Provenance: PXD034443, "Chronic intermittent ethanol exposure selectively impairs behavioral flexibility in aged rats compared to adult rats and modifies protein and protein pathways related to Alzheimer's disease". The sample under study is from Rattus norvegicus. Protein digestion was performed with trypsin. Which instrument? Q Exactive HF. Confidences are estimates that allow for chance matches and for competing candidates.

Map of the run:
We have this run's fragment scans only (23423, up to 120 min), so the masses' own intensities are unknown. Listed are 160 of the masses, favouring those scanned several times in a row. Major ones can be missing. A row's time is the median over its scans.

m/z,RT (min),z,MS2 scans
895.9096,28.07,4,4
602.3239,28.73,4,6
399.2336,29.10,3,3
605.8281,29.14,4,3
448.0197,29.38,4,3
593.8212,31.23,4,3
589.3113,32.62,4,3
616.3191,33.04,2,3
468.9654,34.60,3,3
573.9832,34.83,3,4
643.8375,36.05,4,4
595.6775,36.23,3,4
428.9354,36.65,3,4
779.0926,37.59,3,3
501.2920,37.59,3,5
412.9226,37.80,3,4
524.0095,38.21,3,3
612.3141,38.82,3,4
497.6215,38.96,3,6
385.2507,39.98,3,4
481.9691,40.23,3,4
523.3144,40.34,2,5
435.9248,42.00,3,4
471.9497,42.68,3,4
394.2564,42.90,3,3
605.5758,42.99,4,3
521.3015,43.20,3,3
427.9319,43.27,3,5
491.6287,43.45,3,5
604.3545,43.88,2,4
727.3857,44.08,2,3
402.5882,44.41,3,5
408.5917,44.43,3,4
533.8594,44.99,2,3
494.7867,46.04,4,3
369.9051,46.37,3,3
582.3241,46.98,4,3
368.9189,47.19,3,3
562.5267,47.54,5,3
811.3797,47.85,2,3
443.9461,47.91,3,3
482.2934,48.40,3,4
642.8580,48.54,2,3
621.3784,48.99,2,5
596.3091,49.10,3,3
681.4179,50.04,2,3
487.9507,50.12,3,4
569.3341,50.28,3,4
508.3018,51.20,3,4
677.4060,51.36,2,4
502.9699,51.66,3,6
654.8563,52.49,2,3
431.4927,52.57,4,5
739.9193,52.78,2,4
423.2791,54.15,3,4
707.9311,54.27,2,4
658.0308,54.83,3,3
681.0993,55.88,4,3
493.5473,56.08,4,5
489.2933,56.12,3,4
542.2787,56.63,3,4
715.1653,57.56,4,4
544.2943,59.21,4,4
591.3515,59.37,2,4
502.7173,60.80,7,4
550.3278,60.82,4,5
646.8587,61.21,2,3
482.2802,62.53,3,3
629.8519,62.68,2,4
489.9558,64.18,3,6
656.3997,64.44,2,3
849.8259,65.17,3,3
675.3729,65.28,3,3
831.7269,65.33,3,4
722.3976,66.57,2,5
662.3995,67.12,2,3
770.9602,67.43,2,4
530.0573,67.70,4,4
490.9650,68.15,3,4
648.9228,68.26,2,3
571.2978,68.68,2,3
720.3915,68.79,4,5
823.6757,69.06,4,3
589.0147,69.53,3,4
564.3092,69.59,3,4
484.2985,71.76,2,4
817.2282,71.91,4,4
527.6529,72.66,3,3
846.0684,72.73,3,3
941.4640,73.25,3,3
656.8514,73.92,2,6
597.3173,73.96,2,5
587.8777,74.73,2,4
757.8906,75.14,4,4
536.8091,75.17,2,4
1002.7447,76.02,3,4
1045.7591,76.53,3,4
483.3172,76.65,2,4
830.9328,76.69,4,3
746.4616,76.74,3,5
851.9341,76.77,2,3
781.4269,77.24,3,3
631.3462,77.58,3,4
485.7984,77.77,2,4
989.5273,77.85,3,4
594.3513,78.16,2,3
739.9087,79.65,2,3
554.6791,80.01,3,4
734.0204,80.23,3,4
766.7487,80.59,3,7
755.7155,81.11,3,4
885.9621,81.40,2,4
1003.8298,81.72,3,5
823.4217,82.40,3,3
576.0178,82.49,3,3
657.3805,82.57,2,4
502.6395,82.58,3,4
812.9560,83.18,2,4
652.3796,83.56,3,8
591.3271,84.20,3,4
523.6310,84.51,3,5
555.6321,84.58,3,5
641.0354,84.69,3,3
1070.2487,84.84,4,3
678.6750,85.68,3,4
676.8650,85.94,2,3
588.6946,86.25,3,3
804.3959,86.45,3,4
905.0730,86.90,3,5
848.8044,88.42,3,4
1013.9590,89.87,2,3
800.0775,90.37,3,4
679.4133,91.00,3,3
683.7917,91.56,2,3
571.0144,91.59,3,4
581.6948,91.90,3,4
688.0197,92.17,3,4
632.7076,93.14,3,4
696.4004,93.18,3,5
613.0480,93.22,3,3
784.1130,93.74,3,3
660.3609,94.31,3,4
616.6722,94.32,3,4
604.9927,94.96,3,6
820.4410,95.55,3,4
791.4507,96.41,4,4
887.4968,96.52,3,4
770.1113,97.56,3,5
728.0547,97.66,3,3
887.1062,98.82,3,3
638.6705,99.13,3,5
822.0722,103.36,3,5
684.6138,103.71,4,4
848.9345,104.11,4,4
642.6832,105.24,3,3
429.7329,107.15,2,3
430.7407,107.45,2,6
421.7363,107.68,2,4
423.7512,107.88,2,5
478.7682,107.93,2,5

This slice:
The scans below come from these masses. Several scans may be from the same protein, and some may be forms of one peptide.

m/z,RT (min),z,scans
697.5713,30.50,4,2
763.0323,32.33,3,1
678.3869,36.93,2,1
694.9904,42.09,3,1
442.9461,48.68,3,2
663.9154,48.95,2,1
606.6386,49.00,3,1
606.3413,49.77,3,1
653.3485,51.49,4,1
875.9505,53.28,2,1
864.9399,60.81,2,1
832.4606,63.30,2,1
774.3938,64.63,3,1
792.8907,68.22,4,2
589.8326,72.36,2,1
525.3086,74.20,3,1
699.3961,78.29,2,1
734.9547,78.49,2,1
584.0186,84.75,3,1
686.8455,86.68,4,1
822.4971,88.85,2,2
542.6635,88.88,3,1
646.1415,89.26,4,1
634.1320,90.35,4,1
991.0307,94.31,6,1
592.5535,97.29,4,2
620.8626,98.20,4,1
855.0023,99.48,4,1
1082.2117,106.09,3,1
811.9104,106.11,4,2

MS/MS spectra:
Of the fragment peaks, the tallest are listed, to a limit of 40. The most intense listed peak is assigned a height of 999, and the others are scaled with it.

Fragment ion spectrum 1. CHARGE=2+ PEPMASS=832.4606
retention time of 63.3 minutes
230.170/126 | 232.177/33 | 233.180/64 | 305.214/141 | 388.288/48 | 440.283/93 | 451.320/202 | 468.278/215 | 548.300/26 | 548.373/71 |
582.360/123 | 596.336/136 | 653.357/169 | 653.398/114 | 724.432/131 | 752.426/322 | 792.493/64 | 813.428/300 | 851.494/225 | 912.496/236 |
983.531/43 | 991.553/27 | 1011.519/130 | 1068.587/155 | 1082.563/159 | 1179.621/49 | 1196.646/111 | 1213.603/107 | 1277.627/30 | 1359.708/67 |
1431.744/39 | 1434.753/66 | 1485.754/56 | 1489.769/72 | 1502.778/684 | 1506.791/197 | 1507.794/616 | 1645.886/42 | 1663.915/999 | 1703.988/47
First choice: (+304.21)-YQGVVC(+57.02)AMK(+304.21)
Confidence: 0.99
Source protein: Cold shock domain-containing protein E1 (Csde1, P18395)
Ions assigned: 305.214: cleaved tag; 440.283: a1; 451.320: y1; 468.278: b1; 582.360: y2; 596.336: b2; 653.357: b3; 653.398: y3; 724.432: a4; 752.426: b4; 813.428: y4; 851.494: b5; 912.496: y5; 983.531: a6; 1011.519: b6; 1068.587: y7; 1082.563: b7; 1179.621: y8-NH3; 1196.646: y8; 1213.603: b8; 1663.915: parent

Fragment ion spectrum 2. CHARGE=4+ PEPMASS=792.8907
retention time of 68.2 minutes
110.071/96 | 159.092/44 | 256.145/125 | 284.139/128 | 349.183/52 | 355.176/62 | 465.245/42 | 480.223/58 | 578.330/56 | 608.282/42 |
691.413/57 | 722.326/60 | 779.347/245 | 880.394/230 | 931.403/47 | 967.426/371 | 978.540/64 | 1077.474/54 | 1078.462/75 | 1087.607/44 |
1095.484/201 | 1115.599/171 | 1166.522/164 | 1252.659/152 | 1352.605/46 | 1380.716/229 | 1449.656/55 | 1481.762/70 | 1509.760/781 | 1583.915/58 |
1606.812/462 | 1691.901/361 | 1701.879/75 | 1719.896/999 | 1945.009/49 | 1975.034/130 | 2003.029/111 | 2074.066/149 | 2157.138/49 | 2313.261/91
First choice: (+304.21)-C(+57.02)ILTWHHQEPLPWAQSTGNQMSSR
Confidence: 0.99
Source protein: Gephyrin (Gphn, Q03555)
Ions assigned: 110.071: H immonium; 159.092: W immonium; 256.145: int. PW-CO; 284.139: int. PW; 349.183: y3; 355.176: int. PWA; 465.245: b1; 480.223: y4; 578.330: b2; 608.282: y5; 691.413: b3; 722.326: y6; 779.347: y7; 880.394: y8; 967.426: y9; 978.540: b5; 1077.474: y10-H2O; 1078.462: y10-NH3; 1087.607: a6; 1095.484: y10; 1115.599: b6; 1166.522: y11; 1252.659: b7; 1352.605: y12; 1380.716: b8; 1449.656: y13; 1481.762: a9; 1509.760: b9; 1606.812: b10; 1691.901: a11; 1701.879: b11-H2O; 1719.896: b11; 1975.034: a13; 2003.029: b13; 2074.066: b14

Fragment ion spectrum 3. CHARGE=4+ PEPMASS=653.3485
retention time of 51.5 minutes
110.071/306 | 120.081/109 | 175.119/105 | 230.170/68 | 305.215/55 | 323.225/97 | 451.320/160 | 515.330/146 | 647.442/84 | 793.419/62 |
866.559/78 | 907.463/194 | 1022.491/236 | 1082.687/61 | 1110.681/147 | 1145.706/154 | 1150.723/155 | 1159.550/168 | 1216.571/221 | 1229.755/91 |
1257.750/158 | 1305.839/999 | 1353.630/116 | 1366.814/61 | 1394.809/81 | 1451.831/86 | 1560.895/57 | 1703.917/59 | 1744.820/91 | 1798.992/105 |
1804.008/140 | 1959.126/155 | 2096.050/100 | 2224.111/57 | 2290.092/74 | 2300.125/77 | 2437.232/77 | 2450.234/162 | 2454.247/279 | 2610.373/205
First choice: (+304.21)-K(+304.21)EPFFHGHDNYDQLVR
Confidence: 0.99
Source protein: Casein kinase II subunit alpha (Csnk2a1, P19139)
Ions assigned: 110.071: H immonium; 120.081: F immonium; 175.119: y1; 305.215: cleaved tag; 515.330: y4; 793.419: y6; 866.559: b2; 907.463: y7; 1022.491: y8; 1082.687: a4; 1110.681: b4; 1159.550: y9; 1216.571: y10; 1229.755: a5; 1257.750: b5; 1353.630: y11; 1366.814: a6; 1394.809: b6; 1451.831: b7; 1703.917: b9; 1744.820: y14; 2096.050: b12; 2224.111: b13; 2610.373: parent

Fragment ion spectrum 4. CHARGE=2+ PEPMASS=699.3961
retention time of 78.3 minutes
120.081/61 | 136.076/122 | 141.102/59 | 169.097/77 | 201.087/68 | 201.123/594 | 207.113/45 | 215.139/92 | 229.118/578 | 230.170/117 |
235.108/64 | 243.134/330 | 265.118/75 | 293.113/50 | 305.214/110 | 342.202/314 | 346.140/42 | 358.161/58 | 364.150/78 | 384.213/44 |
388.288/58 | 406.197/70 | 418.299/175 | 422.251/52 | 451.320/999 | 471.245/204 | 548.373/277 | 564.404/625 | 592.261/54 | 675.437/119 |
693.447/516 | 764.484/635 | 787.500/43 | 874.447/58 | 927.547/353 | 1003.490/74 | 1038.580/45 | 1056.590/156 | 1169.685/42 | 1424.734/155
First choice: no reliable match

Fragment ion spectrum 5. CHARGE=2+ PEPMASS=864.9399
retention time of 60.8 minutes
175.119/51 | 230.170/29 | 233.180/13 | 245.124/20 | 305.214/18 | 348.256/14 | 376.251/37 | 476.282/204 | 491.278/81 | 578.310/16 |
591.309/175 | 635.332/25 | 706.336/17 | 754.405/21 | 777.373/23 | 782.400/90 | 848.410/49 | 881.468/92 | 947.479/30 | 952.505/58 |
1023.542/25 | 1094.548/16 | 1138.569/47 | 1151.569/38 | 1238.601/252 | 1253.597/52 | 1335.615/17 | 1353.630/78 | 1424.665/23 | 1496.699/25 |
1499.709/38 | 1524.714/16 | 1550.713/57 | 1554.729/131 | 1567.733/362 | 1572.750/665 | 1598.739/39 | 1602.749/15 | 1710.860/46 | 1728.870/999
First choice: (+304.21)-ADSGFVAADDTLSR
Confidence: 0.99
Source protein: Syntaphilin (Snph, B5DF41)
Ions assigned: 175.119: y1; 245.124: y2-NH3; 305.214: cleaved tag; 348.256: a1; 376.251: b1; 476.282: y4; 491.278: b2; 578.310: b3; 591.309: y5; 635.332: b4; 706.336: y6; 754.405: a5; 777.373: y7; 782.400: b5; 848.410: y8; 881.468: b6; 947.479: y9; 952.505: b7; 1023.542: b8; 1094.548: y10; 1138.569: b9; 1151.569: y11; 1238.601: y12; 1253.597: b10; 1335.615: y13-H2O; 1353.630: y13; 1728.870: parent

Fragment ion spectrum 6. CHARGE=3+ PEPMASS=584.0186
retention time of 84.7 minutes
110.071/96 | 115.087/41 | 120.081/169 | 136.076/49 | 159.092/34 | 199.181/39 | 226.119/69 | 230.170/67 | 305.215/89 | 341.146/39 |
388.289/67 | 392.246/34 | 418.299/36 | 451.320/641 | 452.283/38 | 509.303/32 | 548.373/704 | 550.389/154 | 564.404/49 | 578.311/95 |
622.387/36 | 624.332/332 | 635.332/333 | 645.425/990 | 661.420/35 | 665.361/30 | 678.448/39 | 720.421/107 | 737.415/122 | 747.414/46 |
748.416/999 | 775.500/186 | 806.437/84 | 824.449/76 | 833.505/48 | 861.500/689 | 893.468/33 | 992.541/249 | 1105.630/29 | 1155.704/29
First choice: (+304.21)-SAN(+0.98)GLLMLPPK(+304.21)
Confidence: 0.98
Source protein: Gephyrin (Gphn, Q03555)
Ions assigned: 305.215: cleaved tag; 392.246: b1; 451.320: y1; 548.373: y2; 578.311: b3; 635.332: b4; 645.425: y3; 720.421: a5; 748.416: b5; 833.505: a6; 861.500: b6; 992.541: b7; 1105.630: b8; 1155.704: y8-NH3

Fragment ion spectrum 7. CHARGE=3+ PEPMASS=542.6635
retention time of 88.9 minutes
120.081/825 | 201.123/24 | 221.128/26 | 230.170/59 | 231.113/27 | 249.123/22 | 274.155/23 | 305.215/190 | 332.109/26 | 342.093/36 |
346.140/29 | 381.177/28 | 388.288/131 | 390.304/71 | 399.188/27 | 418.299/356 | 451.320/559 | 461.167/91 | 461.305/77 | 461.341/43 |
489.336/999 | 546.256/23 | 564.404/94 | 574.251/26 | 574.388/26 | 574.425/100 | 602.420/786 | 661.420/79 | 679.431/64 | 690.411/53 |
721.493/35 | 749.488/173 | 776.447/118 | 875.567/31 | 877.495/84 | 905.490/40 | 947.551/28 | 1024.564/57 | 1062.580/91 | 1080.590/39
First choice: (+304.21)-LAIFTD(-18.01)DIK(+304.21)
Confidence: 0.55
Also possible: (+304.21)-LAIFT(-18.01)DDIK(+304.21), 0.25; (+304.21)-LAIFTDD(-18.01)IK(+304.21), 0.10
The site of the modification is ambiguous.
Source protein: Syntaxin-1B (Stx1b, P61265)
Ions assigned for the first candidate: 120.081: F immonium; 221.128: int. FT-CO; 231.113: int. FT-H2O; 249.123: int. FT; 305.215: cleaved tag; 346.140: int. FTD(-18.01); 390.304: a1; 418.299: b1; 451.320: y1; 461.167: int. FTD(-18.01)D; 461.341: a2; 489.336: b2; 564.404: y2; 574.425: a3; 602.420: b3; 661.420: y3-H2O; 679.431: y3; 721.493: a4; 749.488: b4; 776.447: y4; 877.495: y5; 947.551: b6; 1024.564: y6; 1062.580: b7

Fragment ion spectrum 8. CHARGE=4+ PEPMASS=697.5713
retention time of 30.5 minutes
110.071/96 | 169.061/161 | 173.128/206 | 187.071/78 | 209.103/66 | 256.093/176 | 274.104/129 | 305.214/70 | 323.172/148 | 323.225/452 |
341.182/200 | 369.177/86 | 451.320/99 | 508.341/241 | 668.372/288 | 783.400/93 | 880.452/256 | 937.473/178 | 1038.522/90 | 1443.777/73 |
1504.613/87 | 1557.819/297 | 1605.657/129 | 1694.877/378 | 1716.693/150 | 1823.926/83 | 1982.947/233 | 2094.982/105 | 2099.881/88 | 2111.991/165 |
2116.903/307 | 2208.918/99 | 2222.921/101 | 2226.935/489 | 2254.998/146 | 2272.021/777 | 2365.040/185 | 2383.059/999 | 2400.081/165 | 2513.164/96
First choice: (+304.21)-EGSLQC(+57.02)EC(+57.02)EHNTTGPDC(+57.02)GK(+304.21)
Confidence: 0.90
Source protein: Netrin G2 (Ntng2, A0A8I5ZVI0)
Ions assigned: 110.071: H immonium; 305.214: cleaved tag; 451.320: y1; 508.341: y2; 668.372: y3; 783.400: y4; 880.452: y5; 937.473: y6; 1038.522: y7

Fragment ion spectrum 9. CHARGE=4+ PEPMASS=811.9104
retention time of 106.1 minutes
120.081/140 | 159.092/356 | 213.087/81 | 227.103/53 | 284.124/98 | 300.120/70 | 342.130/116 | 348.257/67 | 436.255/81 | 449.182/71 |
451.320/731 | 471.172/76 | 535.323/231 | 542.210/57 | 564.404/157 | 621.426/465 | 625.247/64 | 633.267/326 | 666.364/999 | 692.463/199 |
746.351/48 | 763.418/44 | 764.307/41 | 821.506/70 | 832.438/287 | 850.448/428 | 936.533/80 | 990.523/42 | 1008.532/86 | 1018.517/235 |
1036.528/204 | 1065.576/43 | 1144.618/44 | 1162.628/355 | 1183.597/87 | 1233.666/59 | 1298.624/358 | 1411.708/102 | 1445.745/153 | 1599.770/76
First choice: (+304.21)-MVMPSWFDLMGLSPDAPEDEAGIK(+304.21)
Confidence: 0.99
Source protein: Acyl-protein thioesterase 2 (Lypla2, Q9QYL8)
Ions assigned: 120.081: F immonium; 159.092: W immonium; 213.087: int. PD; 227.103: int. PE; 284.124: int. PDA; 300.120: int. SPD; 342.130: int. PED; 436.255: b1; 449.182: int. WFD; 451.320: y1; 471.172: int. PEDE; 535.323: b2; 542.210: int. PEDEA; 564.404: y2; 621.426: y3; 625.247: int. PDAPED; 633.267: int. PSWFD; 666.364: b3; 692.463: y4; 746.351: int. PSWFDL; 763.418: b4; 821.506: y5; 832.438: b5-H2O; 850.448: b5; 936.533: y6; 1008.532: a6; 1018.517: b6-H2O; 1036.528: b6; 1065.576: y7; 1144.618: y8-H2O; 1162.628: y8; 1183.597: b7; 1233.666: y9; 1298.624: b8; 1411.708: b9; 1445.745: y11; 1599.770: b11

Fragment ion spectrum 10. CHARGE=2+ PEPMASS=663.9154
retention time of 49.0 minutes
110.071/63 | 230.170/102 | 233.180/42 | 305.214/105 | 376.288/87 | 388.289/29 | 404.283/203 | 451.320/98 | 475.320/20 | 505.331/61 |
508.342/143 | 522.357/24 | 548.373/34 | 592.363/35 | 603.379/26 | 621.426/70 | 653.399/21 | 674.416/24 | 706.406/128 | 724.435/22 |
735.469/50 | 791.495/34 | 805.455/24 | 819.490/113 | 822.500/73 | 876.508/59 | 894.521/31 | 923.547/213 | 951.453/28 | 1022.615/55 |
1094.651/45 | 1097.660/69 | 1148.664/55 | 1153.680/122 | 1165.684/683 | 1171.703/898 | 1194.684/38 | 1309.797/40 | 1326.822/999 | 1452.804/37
First choice: (+304.21)-VTSNLGK(+304.21)
Confidence: 0.99
Source protein: Dematin actin binding protein (Dmtn, A0A8I6AT61)
Ions assigned: 305.214: cleaved tag; 376.288: a1; 404.283: b1; 451.320: y1; 505.331: b2; 508.342: y2; 592.363: b3; 621.426: y3; 706.406: b4; 735.469: y4; 791.495: a5; 819.490: b5; 822.500: y5; 876.508: b6; 923.547: y6; 1326.822: parent

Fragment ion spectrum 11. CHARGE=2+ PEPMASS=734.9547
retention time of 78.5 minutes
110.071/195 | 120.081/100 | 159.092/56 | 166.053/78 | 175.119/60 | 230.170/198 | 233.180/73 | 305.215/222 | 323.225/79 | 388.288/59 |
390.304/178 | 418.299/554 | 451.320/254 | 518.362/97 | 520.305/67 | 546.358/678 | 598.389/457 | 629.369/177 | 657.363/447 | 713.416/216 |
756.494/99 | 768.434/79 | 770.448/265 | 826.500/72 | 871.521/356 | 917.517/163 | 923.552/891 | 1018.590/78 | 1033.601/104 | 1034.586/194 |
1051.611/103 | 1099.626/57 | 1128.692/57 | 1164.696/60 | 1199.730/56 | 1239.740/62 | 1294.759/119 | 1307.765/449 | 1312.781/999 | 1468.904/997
First choice: (+304.21)-LQPLDFK(+304.21)
Confidence: 0.99
Source protein: Antithrombin-III (rCG_45963, A6ID68)
Ions assigned: 120.081: F immonium; 305.215: cleaved tag; 390.304: a1; 418.299: b1; 451.320: y1; 518.362: a2; 546.358: b2; 598.389: y2; 713.416: y3; 756.494: b4; 826.500: y4; 871.521: b5; 923.552: y5; 1018.590: b6; 1033.601: y6-H2O; 1034.586: y6-NH3; 1051.611: y6; 1468.904: parent

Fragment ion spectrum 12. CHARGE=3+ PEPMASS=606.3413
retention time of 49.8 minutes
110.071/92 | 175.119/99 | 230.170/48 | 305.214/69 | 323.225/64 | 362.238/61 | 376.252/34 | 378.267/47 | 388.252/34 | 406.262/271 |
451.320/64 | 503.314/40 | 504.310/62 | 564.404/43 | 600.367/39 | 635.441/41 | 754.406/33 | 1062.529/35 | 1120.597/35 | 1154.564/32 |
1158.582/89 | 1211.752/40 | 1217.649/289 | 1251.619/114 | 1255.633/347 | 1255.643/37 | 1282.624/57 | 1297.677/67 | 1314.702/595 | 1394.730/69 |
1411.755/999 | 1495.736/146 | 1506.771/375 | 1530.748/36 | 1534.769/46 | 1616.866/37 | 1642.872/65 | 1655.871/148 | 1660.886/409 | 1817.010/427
First choice: no reliable match

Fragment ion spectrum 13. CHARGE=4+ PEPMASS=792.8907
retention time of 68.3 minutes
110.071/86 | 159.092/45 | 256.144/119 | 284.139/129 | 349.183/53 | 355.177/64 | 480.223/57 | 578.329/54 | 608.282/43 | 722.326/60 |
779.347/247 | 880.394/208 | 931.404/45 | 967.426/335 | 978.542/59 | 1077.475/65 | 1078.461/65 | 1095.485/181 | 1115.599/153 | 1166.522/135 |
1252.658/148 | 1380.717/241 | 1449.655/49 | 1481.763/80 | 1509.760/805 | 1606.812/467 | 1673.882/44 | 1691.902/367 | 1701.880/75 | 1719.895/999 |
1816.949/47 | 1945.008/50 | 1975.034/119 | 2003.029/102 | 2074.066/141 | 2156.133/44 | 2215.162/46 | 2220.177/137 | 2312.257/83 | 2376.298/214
Same precursor as scan 2 and at about the same time. Recurring here: scan 2's y5, y6, y7, y8, y9, y10, y11 and y13.
First choice: (+304.21)-C(+57.02)ILTWHHQEPLPWAQSTGNQMSSR
Confidence: 0.99
Source protein: Gephyrin (Gphn, Q03555)
Ions assigned: 110.071: H immonium; 159.092: W immonium; 256.144: int. PW-CO; 284.139: int. PW; 349.183: y3; 355.177: int. PWA; 480.223: y4; 578.329: b2; 608.282: y5; 722.326: y6; 779.347: y7; 880.394: y8; 967.426: y9; 978.542: b5; 1077.475: y10-H2O; 1078.461: y10-NH3; 1095.485: y10; 1115.599: b6; 1166.522: y11; 1252.658: b7; 1380.717: b8; 1449.655: y13; 1481.763: a9; 1509.760: b9; 1606.812: b10; 1691.902: a11; 1701.880: b11-H2O; 1719.895: b11; 1816.949: b12; 1975.034: a13; 2003.029: b13; 2074.066: b14

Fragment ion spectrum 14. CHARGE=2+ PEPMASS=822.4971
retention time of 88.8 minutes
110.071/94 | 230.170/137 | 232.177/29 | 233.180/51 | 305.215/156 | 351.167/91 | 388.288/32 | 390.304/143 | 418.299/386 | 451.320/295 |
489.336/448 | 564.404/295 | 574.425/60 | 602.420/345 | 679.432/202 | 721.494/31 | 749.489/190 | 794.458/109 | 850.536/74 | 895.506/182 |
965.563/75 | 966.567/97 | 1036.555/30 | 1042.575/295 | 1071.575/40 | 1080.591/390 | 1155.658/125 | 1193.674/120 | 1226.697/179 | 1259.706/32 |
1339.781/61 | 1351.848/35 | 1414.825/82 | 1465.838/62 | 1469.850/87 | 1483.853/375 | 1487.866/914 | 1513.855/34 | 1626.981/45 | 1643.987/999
First choice: (+304.21)-LAIFTDDIK(+304.21)
Confidence: 0.99
Source protein: Syntaxin-1B (Stx1b, P61265)
Ions assigned: 305.215: cleaved tag; 390.304: a1; 418.299: b1; 451.320: y1; 489.336: b2; 564.404: y2; 574.425: a3; 602.420: b3; 679.432: y3; 721.494: a4; 749.489: b4; 794.458: y4; 850.536: b5; 895.506: y5; 965.563: b6; 1042.575: y6; 1080.591: b7; 1155.658: y7; 1193.674: b8; 1226.697: y8; 1643.987: parent

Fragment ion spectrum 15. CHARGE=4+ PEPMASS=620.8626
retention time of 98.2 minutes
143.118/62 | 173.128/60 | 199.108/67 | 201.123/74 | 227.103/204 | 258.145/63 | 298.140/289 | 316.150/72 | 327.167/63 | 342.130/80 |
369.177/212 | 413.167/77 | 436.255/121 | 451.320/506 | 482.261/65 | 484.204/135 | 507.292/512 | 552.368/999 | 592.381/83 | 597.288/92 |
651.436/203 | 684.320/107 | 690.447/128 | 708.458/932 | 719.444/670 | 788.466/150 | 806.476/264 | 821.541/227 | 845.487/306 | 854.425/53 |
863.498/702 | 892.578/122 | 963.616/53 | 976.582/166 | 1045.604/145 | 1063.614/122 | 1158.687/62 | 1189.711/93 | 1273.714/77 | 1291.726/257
First choice: (+304.21)-MALVSGISLDPEAAIGVTK(+304.21)
Confidence: 0.99
Source protein: Syntaxin 16 (Stx16, D3Z9R7)
Ions assigned: 173.128: int. IS-CO; 199.108: int. PE-CO; 201.123: int. IS; 227.103: int. PE; 258.145: int. SGI; 298.140: int. PEA; 316.150: int. SLD; 342.130: int. DPE; 369.177: int. PEAA; 413.167: int. DPEA; 436.255: b1; 451.320: y1; 482.261: int. PEAAI; 507.292: b2; 552.368: y2; 592.381: a3; 651.436: y3; 690.447: y4-H2O; 708.458: y4; 719.444: b4; 788.466: b5-H2O; 806.476: b5; 821.541: y5; 845.487: b6-H2O; 863.498: b6; 892.578: y6; 963.616: y7; 976.582: b7; 1045.604: b8-H2O; 1063.614: b8; 1158.687: b9-H2O; 1189.711: y9; 1273.714: b10-H2O; 1291.726: b10

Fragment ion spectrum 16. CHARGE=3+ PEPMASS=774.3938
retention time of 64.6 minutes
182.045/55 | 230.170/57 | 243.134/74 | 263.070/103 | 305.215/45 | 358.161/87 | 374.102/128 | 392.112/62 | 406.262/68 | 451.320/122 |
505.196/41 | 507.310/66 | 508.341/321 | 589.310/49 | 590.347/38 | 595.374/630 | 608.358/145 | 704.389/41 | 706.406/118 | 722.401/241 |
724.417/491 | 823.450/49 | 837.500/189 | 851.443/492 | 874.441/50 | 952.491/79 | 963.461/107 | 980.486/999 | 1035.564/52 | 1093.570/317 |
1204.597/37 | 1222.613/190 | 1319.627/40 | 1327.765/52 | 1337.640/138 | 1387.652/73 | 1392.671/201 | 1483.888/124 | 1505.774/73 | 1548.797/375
First choice: (+304.21)-TTTNEELEDM(+15.99)LESGK(+304.21)
Confidence: 0.99
Source protein: Syntaxin-1B (Stx1b, P61265)
Ions assigned: 243.134: int. EL; 263.070: int. DM(+15.99); 305.215: cleaved tag; 358.161: int. LED; 374.102: int. EDM(+15.99)-H2O; 392.112: int. EDM(+15.99); 406.262: b1; 451.320: y1; 505.196: int. LEDM(+15.99); 507.310: b2; 508.341: y2; 590.347: b3-H2O; 595.374: y3; 608.358: b3; 704.389: b4-H2O; 706.406: y4-H2O; 722.401: b4; 724.417: y4; 823.450: a5; 837.500: y5; 851.443: b5; 952.491: a6; 963.461: b6-NH3; 980.486: b6; 1035.564: y7-CH4SO; 1093.570: b7; 1204.597: b8-H2O; 1222.613: b8; 1319.627: b9-H2O; 1337.640: b9

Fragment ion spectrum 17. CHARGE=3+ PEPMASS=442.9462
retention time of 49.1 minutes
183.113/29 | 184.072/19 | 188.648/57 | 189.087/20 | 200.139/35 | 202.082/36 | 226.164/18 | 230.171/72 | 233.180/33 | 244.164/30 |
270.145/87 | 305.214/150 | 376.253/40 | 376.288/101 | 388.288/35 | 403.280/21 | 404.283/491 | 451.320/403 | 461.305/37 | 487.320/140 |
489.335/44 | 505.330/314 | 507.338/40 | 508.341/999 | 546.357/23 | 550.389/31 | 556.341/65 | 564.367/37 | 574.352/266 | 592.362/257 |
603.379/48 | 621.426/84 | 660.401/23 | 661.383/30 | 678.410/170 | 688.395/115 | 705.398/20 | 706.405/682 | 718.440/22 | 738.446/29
The same neutral mass as scan 10, at another charge and at about the same time. The peaks in common include that scan's b1, b2, b3, b4, y1, y2 and y3.
First choice: (+304.21)-VTSNLGK(+304.21)
Confidence: 0.99
Source protein: Dematin actin binding protein (Dmtn, A0A8I6AT61)
Ions assigned: 184.072: int. SN-H2O; 189.087: int. TS; 202.082: int. SN; 226.164: y1++; 305.214: cleaved tag; 376.288: a1; 404.283: b1; 451.320: y1; 487.320: b2-H2O; 505.330: b2; 508.341: y2; 564.367: a3; 574.352: b3-H2O; 592.362: b3; 621.426: y3; 678.410: a4; 688.395: b4-H2O; 706.405: b4; 718.440: y4-NH3

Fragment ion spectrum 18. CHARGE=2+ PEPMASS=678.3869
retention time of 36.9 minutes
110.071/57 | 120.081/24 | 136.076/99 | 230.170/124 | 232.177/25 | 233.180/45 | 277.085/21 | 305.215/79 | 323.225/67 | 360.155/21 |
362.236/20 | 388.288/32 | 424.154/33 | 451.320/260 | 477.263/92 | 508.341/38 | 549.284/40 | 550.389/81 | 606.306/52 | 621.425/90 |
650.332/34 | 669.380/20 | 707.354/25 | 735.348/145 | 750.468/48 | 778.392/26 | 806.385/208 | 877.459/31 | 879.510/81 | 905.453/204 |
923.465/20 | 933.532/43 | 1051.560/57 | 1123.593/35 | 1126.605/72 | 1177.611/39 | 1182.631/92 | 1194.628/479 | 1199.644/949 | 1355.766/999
First choice: (+304.21)-GDEEAVK(+304.21)
Confidence: 0.99
Source protein: Legumain (Lgmn, Q9R0J8)
Ions assigned: 305.215: cleaved tag; 362.236: b1; 451.320: y1; 477.263: b2; 550.389: y2; 606.306: b3; 621.425: y3; 669.380: parent-H2O++; 707.354: a4; 735.348: b4; 750.468: y4; 778.392: a5; 806.385: b5; 877.459: a6; 879.510: y5; 905.453: b6; 1355.766: parent

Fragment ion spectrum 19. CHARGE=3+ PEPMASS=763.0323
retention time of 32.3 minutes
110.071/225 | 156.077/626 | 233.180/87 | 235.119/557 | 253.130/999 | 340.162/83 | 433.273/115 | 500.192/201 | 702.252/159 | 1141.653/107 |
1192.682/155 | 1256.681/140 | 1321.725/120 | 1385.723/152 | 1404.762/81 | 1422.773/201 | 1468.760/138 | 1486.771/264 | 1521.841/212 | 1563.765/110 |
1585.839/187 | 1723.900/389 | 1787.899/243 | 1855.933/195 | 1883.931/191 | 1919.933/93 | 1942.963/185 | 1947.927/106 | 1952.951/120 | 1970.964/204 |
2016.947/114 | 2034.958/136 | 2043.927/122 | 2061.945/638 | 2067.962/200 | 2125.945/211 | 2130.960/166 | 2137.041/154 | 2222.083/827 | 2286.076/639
First choice: (+304.21)-QM(+15.99)EK(+304.21)DETVSDC(+57.02)SPH
Confidence: 0.99
Source protein: F-actin-capping protein subunit beta (Capzb, Q5XI32)
Ions assigned: 110.071: H immonium; 156.077: y1; 235.119: y2-H2O; 253.130: y2; 340.162: y3; 433.273: b1; 500.192: y4; 702.252: y6; 1141.653: b4; 1192.682: b5-CH4SO; 1256.681: b5; 1321.725: b6-CH4SO; 1385.723: b6; 1422.773: b7-CH4SO; 1468.760: b7-H2O; 1486.771: b7; 1521.841: b8-CH4SO; 1585.839: b8; 1723.900: b10-CH4SO; 1787.899: b10; 1883.931: b11-CH4SO; 1919.933: a11; 1947.927: b11; 1970.964: b12-CH4SO; 2016.947: b12-H2O; 2034.958: b12

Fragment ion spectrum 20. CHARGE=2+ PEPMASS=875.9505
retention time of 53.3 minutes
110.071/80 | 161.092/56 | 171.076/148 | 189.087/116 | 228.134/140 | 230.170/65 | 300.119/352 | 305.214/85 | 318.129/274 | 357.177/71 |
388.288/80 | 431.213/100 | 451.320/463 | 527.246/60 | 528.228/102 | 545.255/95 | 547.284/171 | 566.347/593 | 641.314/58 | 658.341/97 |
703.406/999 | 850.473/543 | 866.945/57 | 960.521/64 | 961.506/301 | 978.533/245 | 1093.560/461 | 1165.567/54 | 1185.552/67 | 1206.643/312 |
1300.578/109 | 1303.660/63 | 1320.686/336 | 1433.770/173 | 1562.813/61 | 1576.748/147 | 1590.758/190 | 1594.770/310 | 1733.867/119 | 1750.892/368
First choice: TSELNLDQFHDK(+304.21)
Confidence: 0.99
Source protein: Calnexin (Canx, P35565)
Ions assigned: 110.071: H immonium; 161.092: a2; 171.076: b2-H2O; 189.087: b2; 228.134: int. LN; 300.119: b3-H2O; 305.214: cleaved tag; 318.129: b3; 357.177: int. ELN; 431.213: b4; 451.320: y1; 527.246: b5-H2O; 528.228: b5-NH3; 545.255: b5; 547.284: y6++; 566.347: y2; 641.314: b6-NH3; 658.341: b6; 703.406: y3; 850.473: y4; 866.945: parent-H2O++; 960.521: y5-H2O; 961.506: y5-NH3; 978.533: y5; 1093.560: y6; 1185.552: b10; 1206.643: y7; 1300.578: b11; 1303.660: y8-NH3; 1320.686: y8; 1433.770: y9; 1562.813: y10; 1750.892: parent

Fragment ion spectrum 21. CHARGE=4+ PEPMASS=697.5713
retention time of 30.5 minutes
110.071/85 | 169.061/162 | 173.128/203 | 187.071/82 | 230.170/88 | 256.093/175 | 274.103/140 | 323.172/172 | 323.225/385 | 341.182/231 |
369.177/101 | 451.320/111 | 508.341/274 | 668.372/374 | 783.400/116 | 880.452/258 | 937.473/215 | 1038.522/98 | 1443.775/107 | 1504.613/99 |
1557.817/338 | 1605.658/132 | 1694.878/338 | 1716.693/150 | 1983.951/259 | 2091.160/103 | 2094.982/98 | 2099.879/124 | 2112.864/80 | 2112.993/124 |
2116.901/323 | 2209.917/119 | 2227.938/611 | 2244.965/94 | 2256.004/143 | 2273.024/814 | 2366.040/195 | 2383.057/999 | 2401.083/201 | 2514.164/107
The same precursor as scan 8 and at about the same time. Recurring here: that scan's y1, y2, y3, y4, y5, y6 and y7.
First choice: (+304.21)-EGSLQC(+57.02)EC(+57.02)EHNTTGPDC(+57.02)GK(+304.21)
Confidence: 0.90
Source protein: Netrin G2 (Ntng2, A0A8I5ZVI0)
Ions assigned: 110.071: H immonium; 451.320: y1; 508.341: y2; 668.372: y3; 783.400: y4; 880.452: y5; 937.473: y6; 1038.522: y7

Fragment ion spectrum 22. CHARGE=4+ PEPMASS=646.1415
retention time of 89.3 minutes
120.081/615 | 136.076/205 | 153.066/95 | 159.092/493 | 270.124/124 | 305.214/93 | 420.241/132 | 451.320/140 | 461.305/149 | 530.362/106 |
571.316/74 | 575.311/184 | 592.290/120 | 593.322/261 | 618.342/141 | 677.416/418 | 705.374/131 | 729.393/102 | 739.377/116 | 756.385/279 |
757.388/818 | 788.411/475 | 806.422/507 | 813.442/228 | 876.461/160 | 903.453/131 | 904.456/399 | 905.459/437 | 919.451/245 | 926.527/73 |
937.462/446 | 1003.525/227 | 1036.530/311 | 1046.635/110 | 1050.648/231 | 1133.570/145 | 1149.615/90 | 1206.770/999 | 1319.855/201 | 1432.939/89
First choice: (+304.21)-GDDITMVLILPK(+304.21)PEK(+304.21)
Confidence: 0.99
Source protein: Antithrombin-III (rCG_45963, A6ID68)
Ions assigned: 305.214: cleaved tag; 451.320: y1; 530.362: int. PK(+304.21); 592.290: b3; 677.416: y3; 705.374: b4; 788.411: b5-H2O; 806.422: b5; 919.451: b6-H2O; 937.462: b6; 1036.530: b7; 1149.615: b8; 1206.770: y5; 1319.855: y6; 1432.939: y7

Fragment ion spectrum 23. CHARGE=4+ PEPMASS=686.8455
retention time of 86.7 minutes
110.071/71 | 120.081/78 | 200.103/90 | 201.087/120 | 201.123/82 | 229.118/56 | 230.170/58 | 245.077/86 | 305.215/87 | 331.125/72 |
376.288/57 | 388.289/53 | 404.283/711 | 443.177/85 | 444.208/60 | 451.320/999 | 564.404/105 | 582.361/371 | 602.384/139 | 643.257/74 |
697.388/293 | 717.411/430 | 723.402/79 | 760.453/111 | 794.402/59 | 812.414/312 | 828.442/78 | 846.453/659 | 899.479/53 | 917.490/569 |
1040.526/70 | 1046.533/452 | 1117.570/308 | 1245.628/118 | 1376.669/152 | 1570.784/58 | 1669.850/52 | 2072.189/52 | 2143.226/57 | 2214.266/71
First choice: (+304.21)-VPTDEAEAQMLGSADLDDMK(+304.21)
Confidence: 0.99
Source protein: Anion exchange protein 3 (Slc4a3, P23348)
Ions assigned: 200.103: int. AQ; 201.087: int. EA; 201.123: int. DL-CO; 229.118: int. DL; 245.077: int. DE; 305.215: cleaved tag; 331.125: int. GSAD; 376.288: a1; 404.283: b1; 443.177: int. PTDE; 451.320: y1; 582.361: y2; 602.384: b3; 643.257: int. PTDEAE; 697.388: y3; 717.411: b4; 794.402: y4-H2O; 812.414: y4; 828.442: b5-H2O; 846.453: b5; 899.479: b6-H2O; 917.490: b6; 1040.526: y6; 1046.533: b7; 1117.570: b8; 1245.628: b9; 1376.669: b10

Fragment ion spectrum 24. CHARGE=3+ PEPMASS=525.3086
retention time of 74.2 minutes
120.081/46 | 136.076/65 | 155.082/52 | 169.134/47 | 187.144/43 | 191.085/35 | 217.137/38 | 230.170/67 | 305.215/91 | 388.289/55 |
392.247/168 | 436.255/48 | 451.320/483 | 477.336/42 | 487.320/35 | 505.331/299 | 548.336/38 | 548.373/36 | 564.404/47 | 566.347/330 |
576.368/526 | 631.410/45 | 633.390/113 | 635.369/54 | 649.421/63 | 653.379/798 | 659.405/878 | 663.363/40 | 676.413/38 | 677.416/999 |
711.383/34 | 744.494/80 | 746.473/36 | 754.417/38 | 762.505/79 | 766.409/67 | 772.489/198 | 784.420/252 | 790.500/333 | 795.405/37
First choice: (+304.21)-SIATLMSDK(+304.21)
Confidence: 0.99
Source protein: Anion exchange protein 3 (Slc4a3, P23348)
Ions assigned: 305.215: cleaved tag; 392.247: b1; 451.320: y1; 477.336: a2; 487.320: b2-H2O; 505.331: b2; 548.336: y2-H2O; 548.373: a3; 566.347: y2; 576.368: b3; 635.369: y3-H2O; 649.421: a4; 653.379: y3; 659.405: b4-H2O; 677.416: b4; 762.505: a5; 766.409: y4-H2O; 772.489: b5-H2O; 784.420: y4; 790.500: b5

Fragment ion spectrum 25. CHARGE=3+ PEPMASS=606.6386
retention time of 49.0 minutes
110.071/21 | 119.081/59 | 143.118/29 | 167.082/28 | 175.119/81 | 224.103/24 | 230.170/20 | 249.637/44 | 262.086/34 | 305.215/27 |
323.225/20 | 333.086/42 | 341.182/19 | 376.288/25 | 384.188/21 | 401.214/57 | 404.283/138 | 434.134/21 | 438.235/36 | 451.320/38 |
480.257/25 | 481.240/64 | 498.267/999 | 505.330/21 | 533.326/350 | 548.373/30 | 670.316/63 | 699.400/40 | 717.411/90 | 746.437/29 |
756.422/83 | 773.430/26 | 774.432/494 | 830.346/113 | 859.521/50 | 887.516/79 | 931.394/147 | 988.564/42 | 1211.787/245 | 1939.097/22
First choice: (+304.21)-VEPSGITC(+57.02)GDPPER
Confidence: 0.99
Source protein: Netrin G2 (Ntng2, A0A8I5ZVI0)
Ions assigned: 175.119: y1; 249.637: y4++; 262.086: int. TC(+57.02); 305.215: cleaved tag; 333.086: int. C(+57.02)GD; 376.288: a1; 384.188: y3-NH3; 401.214: y3; 404.283: b1; 434.134: int. TC(+57.02)GD; 480.257: y4-H2O; 481.240: y4-NH3; 498.267: y4; 505.330: a2; 533.326: b2; 670.316: y6; 699.400: b4-H2O; 717.411: b4; 746.437: a5; 756.422: b5-H2O; 774.432: b5; 830.346: y7; 859.521: a6; 887.516: b6; 931.394: y8; 988.564: b7

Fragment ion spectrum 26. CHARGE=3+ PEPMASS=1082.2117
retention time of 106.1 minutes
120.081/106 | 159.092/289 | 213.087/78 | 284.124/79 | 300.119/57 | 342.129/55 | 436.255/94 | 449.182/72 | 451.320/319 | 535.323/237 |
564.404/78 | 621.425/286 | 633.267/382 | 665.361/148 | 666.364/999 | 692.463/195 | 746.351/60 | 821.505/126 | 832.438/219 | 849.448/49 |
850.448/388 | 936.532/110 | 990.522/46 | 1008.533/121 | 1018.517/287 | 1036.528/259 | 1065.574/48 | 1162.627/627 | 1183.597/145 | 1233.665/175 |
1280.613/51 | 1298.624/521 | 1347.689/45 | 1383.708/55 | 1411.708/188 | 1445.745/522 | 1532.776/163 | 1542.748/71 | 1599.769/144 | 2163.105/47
Same neutral mass as scan 9, at another charge and at about the same time. Shared peaks include scan 9's y3, y4, y5, y6, y7, y8, y9 and y11.
First choice: (+304.21)-MVMPSWFDLMGLSPDAPEDEAGIK(+304.21)
Confidence: 0.99
Source protein: Acyl-protein thioesterase 2 (Lypla2, Q9QYL8)
Ions assigned: 120.081: F immonium; 159.092: W immonium; 213.087: int. PD; 284.124: int. PDA; 300.119: int. SPD; 342.129: int. PED; 436.255: b1; 449.182: int. WFD; 451.320: y1; 535.323: b2; 564.404: y2; 621.425: y3; 633.267: int. PSWFD; 666.364: b3; 692.463: y4; 746.351: int. PSWFDL; 821.505: y5; 832.438: b5-H2O; 850.448: b5; 936.532: y6; 1008.533: a6; 1018.517: b6-H2O; 1036.528: b6; 1065.574: y7; 1162.627: y8; 1183.597: b7; 1233.665: y9; 1280.613: b8-H2O; 1298.624: b8; 1383.708: a9; 1411.708: b9; 1445.745: y11; 1532.776: y12; 1542.748: b10; 1599.769: b11

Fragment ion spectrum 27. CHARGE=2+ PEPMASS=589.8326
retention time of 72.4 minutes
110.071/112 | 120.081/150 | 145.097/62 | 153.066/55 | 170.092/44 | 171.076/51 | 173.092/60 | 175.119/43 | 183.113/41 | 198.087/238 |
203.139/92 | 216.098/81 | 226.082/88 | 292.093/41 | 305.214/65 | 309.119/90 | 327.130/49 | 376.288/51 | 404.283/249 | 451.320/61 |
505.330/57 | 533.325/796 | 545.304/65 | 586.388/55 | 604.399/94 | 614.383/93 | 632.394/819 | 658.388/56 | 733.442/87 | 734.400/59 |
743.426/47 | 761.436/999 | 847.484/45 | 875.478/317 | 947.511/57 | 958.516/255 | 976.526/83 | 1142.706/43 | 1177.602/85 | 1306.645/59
First choice: (+304.21)-VEVENTAL
Confidence: 0.99
Source protein: Retinaldehyde-binding protein 1 (Rlbp1, A6JC48)
Ions assigned: 145.097: int. TA-CO; 173.092: int. TA; 198.087: int. NT-H2O; 203.139: y2; 216.098: int. NT; 305.214: cleaved tag; 376.288: a1; 404.283: b1; 505.330: a2; 533.325: b2; 604.399: a3; 614.383: b3-H2O; 632.394: b3; 733.442: a4; 743.426: b4-H2O; 761.436: b4; 847.484: a5; 875.478: b5; 958.516: b6-H2O; 976.526: b6

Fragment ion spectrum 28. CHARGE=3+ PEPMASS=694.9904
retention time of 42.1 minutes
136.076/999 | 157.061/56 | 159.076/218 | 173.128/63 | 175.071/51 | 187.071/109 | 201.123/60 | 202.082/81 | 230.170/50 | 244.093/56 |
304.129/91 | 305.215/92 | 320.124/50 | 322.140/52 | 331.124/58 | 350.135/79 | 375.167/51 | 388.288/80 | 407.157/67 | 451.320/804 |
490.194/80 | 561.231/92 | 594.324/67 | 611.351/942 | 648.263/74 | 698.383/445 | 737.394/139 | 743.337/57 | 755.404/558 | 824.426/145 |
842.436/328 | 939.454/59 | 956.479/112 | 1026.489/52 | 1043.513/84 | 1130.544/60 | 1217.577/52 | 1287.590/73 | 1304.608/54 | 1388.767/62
First choice: DAYGTASLSSSSNSGSC(+57.02)K(+304.21)
Confidence: 0.99
Source protein: Syntaphilin (Snph, B5DF41)
Ions assigned: 136.076: Y immonium; 157.061: int. SS-H2O; 159.076: a2; 173.128: int. SL-CO; 175.071: int. SS; 187.071: b2; 201.123: int. SL; 202.082: int. SN; 305.215: cleaved tag; 322.140: a3; 350.135: b3; 407.157: b4; 451.320: y1; 490.194: b5-H2O; 561.231: b6-H2O; 594.324: y2-NH3; 611.351: y2; 648.263: b7-H2O; 698.383: y3; 737.394: y4-H2O; 755.404: y4; 824.426: y5-H2O; 842.436: y5; 939.454: y6-NH3; 956.479: y6; 1026.489: y7-NH3; 1043.513: y7; 1130.544: y8; 1217.577: y9; 1287.590: y10-NH3; 1304.608: y10

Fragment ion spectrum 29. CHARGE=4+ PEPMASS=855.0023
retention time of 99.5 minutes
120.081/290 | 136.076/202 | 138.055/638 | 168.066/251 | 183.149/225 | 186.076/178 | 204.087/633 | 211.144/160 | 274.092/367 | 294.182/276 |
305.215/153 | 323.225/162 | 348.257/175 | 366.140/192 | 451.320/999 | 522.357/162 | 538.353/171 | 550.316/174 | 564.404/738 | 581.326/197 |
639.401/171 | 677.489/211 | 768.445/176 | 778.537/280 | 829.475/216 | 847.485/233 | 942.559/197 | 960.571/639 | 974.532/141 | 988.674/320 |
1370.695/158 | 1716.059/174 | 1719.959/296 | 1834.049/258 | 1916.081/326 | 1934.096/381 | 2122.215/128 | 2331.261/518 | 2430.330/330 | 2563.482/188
First choice: (+304.21)-ASSPISLPPVTHLDLTPSPDVPLTILK(+304.21)
Confidence: 0.90
Source protein: Legumain (Lgmn, Q9R0J8)
Ions assigned: 183.149: int. PI-CO; 211.144: int. PI; 294.182: int. PPV; 305.215: cleaved tag; 348.257: a1; 451.320: y1; 550.316: b3; 564.404: y2; 677.489: y3; 778.537: y4; 829.475: b6-H2O; 847.485: b6; 942.559: b7-H2O; 960.571: b7; 988.674: y6; 1719.959: b14; 1916.081: b16-H2O; 1934.096: b16

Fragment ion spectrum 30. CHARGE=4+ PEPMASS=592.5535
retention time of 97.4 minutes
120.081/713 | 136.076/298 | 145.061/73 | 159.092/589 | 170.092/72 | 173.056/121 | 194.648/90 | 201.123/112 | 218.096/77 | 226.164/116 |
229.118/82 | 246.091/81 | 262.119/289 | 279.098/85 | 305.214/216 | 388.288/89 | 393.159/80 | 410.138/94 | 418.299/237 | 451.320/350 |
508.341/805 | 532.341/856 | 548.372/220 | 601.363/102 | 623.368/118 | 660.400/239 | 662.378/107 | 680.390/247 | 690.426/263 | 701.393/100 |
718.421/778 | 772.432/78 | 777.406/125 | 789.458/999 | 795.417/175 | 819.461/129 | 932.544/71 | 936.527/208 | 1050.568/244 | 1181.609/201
First choice: (+304.21)-LNWAFNMYDLDGDGK(+304.21)
Confidence: 0.99
Source protein: Visinin-like protein 1 (Vsnl1, P62762)
Ions assigned: 120.081: F immonium; 136.076: Y immonium; 145.061: int. DG-CO; 159.092: W immonium; 173.056: int. DG; 201.123: int. DL-CO; 218.096: int. NM-CO; 226.164: y1++; 229.118: int. DL; 246.091: int. NM; 262.119: int. FN; 279.098: int. YD; 305.214: cleaved tag; 393.159: int. FNM; 410.138: int. MYD; 418.299: b1; 451.320: y1; 508.341: y2; 532.341: b2; 623.368: y3; 662.378: y4-H2O; 680.390: y4; 690.426: a3; 701.393: b3-NH3; 718.421: b3; 772.432: b4-NH3; 777.406: y5-H2O; 789.458: b4; 795.417: y5; 936.527: b5; 1050.568: b6; 1181.609: b7

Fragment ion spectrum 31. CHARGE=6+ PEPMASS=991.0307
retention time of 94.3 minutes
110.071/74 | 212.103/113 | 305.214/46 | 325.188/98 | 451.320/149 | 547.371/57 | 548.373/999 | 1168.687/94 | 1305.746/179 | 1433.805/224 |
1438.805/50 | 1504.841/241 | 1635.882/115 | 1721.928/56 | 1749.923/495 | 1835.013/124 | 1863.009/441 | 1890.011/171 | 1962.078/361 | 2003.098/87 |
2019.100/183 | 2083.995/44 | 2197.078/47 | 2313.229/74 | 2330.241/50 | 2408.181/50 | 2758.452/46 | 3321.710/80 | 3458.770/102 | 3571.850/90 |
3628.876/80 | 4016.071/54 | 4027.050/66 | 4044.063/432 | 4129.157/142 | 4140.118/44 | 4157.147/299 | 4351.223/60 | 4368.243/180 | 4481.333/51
First choice: unidentified

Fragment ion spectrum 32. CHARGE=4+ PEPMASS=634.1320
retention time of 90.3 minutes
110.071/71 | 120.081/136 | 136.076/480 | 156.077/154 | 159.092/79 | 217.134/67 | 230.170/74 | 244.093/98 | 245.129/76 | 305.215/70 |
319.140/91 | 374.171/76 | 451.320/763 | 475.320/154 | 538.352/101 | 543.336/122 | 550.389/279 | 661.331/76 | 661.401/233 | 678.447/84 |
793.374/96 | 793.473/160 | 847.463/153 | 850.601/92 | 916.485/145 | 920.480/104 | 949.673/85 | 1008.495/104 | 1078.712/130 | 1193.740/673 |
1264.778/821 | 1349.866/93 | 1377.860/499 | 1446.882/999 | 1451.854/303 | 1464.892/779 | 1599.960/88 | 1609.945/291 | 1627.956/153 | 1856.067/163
First choice: (+304.21)-LK(+304.21)VEDALSYLDQVK(+304.21)
Confidence: 0.99
Source protein: Paired amphipathic helix protein Sin3a (Sin3a, D3ZBP2)
Ions assigned: 136.076: Y immonium; 244.093: int. DQ; 305.215: cleaved tag; 451.320: y1; 550.389: y2; 678.447: y3; 793.473: y4; 850.601: b2; 949.673: b3; 1078.712: b4; 1193.740: b5; 1264.778: b6; 1349.866: a7; 1377.860: b7; 1446.882: b8-H2O; 1464.892: b8; 1599.960: a9; 1609.945: b9-H2O; 1627.956: b9; 1856.067: b11

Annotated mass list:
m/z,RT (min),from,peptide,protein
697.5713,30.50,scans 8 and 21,(+304.21)-EGSLQC(+57.02)EC(+57.02)EHNTTGPDC(+57.02)GK(+304.21),Ntng2
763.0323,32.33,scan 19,(+304.21)-QM(+15.99)EK(+304.21)DETVSDC(+57.02)SPH,Capzb
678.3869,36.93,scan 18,(+304.21)-GDEEAVK(+304.21),Lgmn
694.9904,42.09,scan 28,DAYGTASLSSSSNSGSC(+57.02)K(+304.21),Snph
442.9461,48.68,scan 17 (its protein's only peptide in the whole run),(+304.21)-VTSNLGK(+304.21),Dmtn (rests on one peptide)
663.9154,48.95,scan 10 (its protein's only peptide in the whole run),(+304.21)-VTSNLGK(+304.21),Dmtn (rests on one peptide)
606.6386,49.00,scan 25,(+304.21)-VEPSGITC(+57.02)GDPPER,Ntng2
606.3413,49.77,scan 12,unlabelled,-
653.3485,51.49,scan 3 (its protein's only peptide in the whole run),(+304.21)-K(+304.21)EPFFHGHDNYDQLVR,Csnk2a1 (rests on one peptide)
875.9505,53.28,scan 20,TSELNLDQFHDK(+304.21),Canx
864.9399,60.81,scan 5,(+304.21)-ADSGFVAADDTLSR,Snph
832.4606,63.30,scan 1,(+304.21)-YQGVVC(+57.02)AMK(+304.21),Csde1
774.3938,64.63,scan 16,(+304.21)-TTTNEELEDM(+15.99)LESGK(+304.21),Stx1b
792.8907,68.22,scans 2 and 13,(+304.21)-C(+57.02)ILTWHHQEPLPWAQSTGNQMSSR,Gphn
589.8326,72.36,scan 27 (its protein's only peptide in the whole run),(+304.21)-VEVENTAL,Rlbp1 (rests on one peptide)
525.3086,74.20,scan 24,(+304.21)-SIATLMSDK(+304.21),Slc4a3
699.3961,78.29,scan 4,unlabelled,-
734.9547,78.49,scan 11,(+304.21)-LQPLDFK(+304.21),Antithrombin-III (A6ID68)
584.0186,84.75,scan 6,(+304.21)-SAN(+0.98)GLLMLPPK(+304.21),Gphn
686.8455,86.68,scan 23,(+304.21)-VPTDEAEAQMLGSADLDDMK(+304.21),Slc4a3
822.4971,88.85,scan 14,(+304.21)-LAIFTDDIK(+304.21),Stx1b
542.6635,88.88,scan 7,(+304.21)-LAIFTD(-18.01)DIK(+304.21) (site uncertain),Stx1b
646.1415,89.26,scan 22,(+304.21)-GDDITMVLILPK(+304.21)PEK(+304.21),Antithrombin-III (A6ID68)
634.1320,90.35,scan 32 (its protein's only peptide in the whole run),(+304.21)-LK(+304.21)VEDALSYLDQVK(+304.21),Sin3a (rests on one peptide)
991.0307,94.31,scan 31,unlabelled,-
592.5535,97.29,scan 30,(+304.21)-LNWAFNMYDLDGDGK(+304.21),Vsnl1
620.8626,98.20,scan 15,(+304.21)-MALVSGISLDPEAAIGVTK(+304.21),Stx16
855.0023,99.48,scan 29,(+304.21)-ASSPISLPPVTHLDLTPSPDVPLTILK(+304.21),Lgmn
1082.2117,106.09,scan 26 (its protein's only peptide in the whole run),(+304.21)-MVMPSWFDLMGLSPDAPEDEAGIK(+304.21),Lypla2 (rests on one peptide)
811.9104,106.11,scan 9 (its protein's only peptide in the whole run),(+304.21)-MVMPSWFDLMGLSPDAPEDEAGIK(+304.21),Lypla2 (rests on one peptide)

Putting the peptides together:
- Scans 2, 6 and 13: 2 peptides of Gephyrin (Gphn, Q03555). These scans cover residues 708-731 and 737-747 of its 768 residues.
- Scans 5 and 28: 2 peptides of Syntaphilin (Snph, B5DF41). These scans cover residues 27-44 and 241-254 of its 504 residues.
- Scans 7, 14 and 16: 2 peptides of Syntaxin-1B (Stx1b, P61265). These scans cover residues 158-181 of its 288 residues.
- Scans 8, 21 and 25: 2 peptides of Netrin G2 (Ntng2, A0A8I5ZVI0). These scans cover residues 54-67 and 300-318 of its 635 residues.
- Scans 11 and 22: 2 peptides of Antithrombin-III (rCG_45963, A6ID68). These scans cover residues 171-177 and 277-291 of its 433 residues.
- Scans 18 and 29: 2 peptides of Legumain (Lgmn, Q9R0J8). These scans cover residues 121-127 and 292-318 of its 435 residues.
- Scans 23 and 24: 2 peptides of Anion exchange protein 3 (Slc4a3, P23348). These scans cover residues 250-269 and 573-581 of its 1227 residues.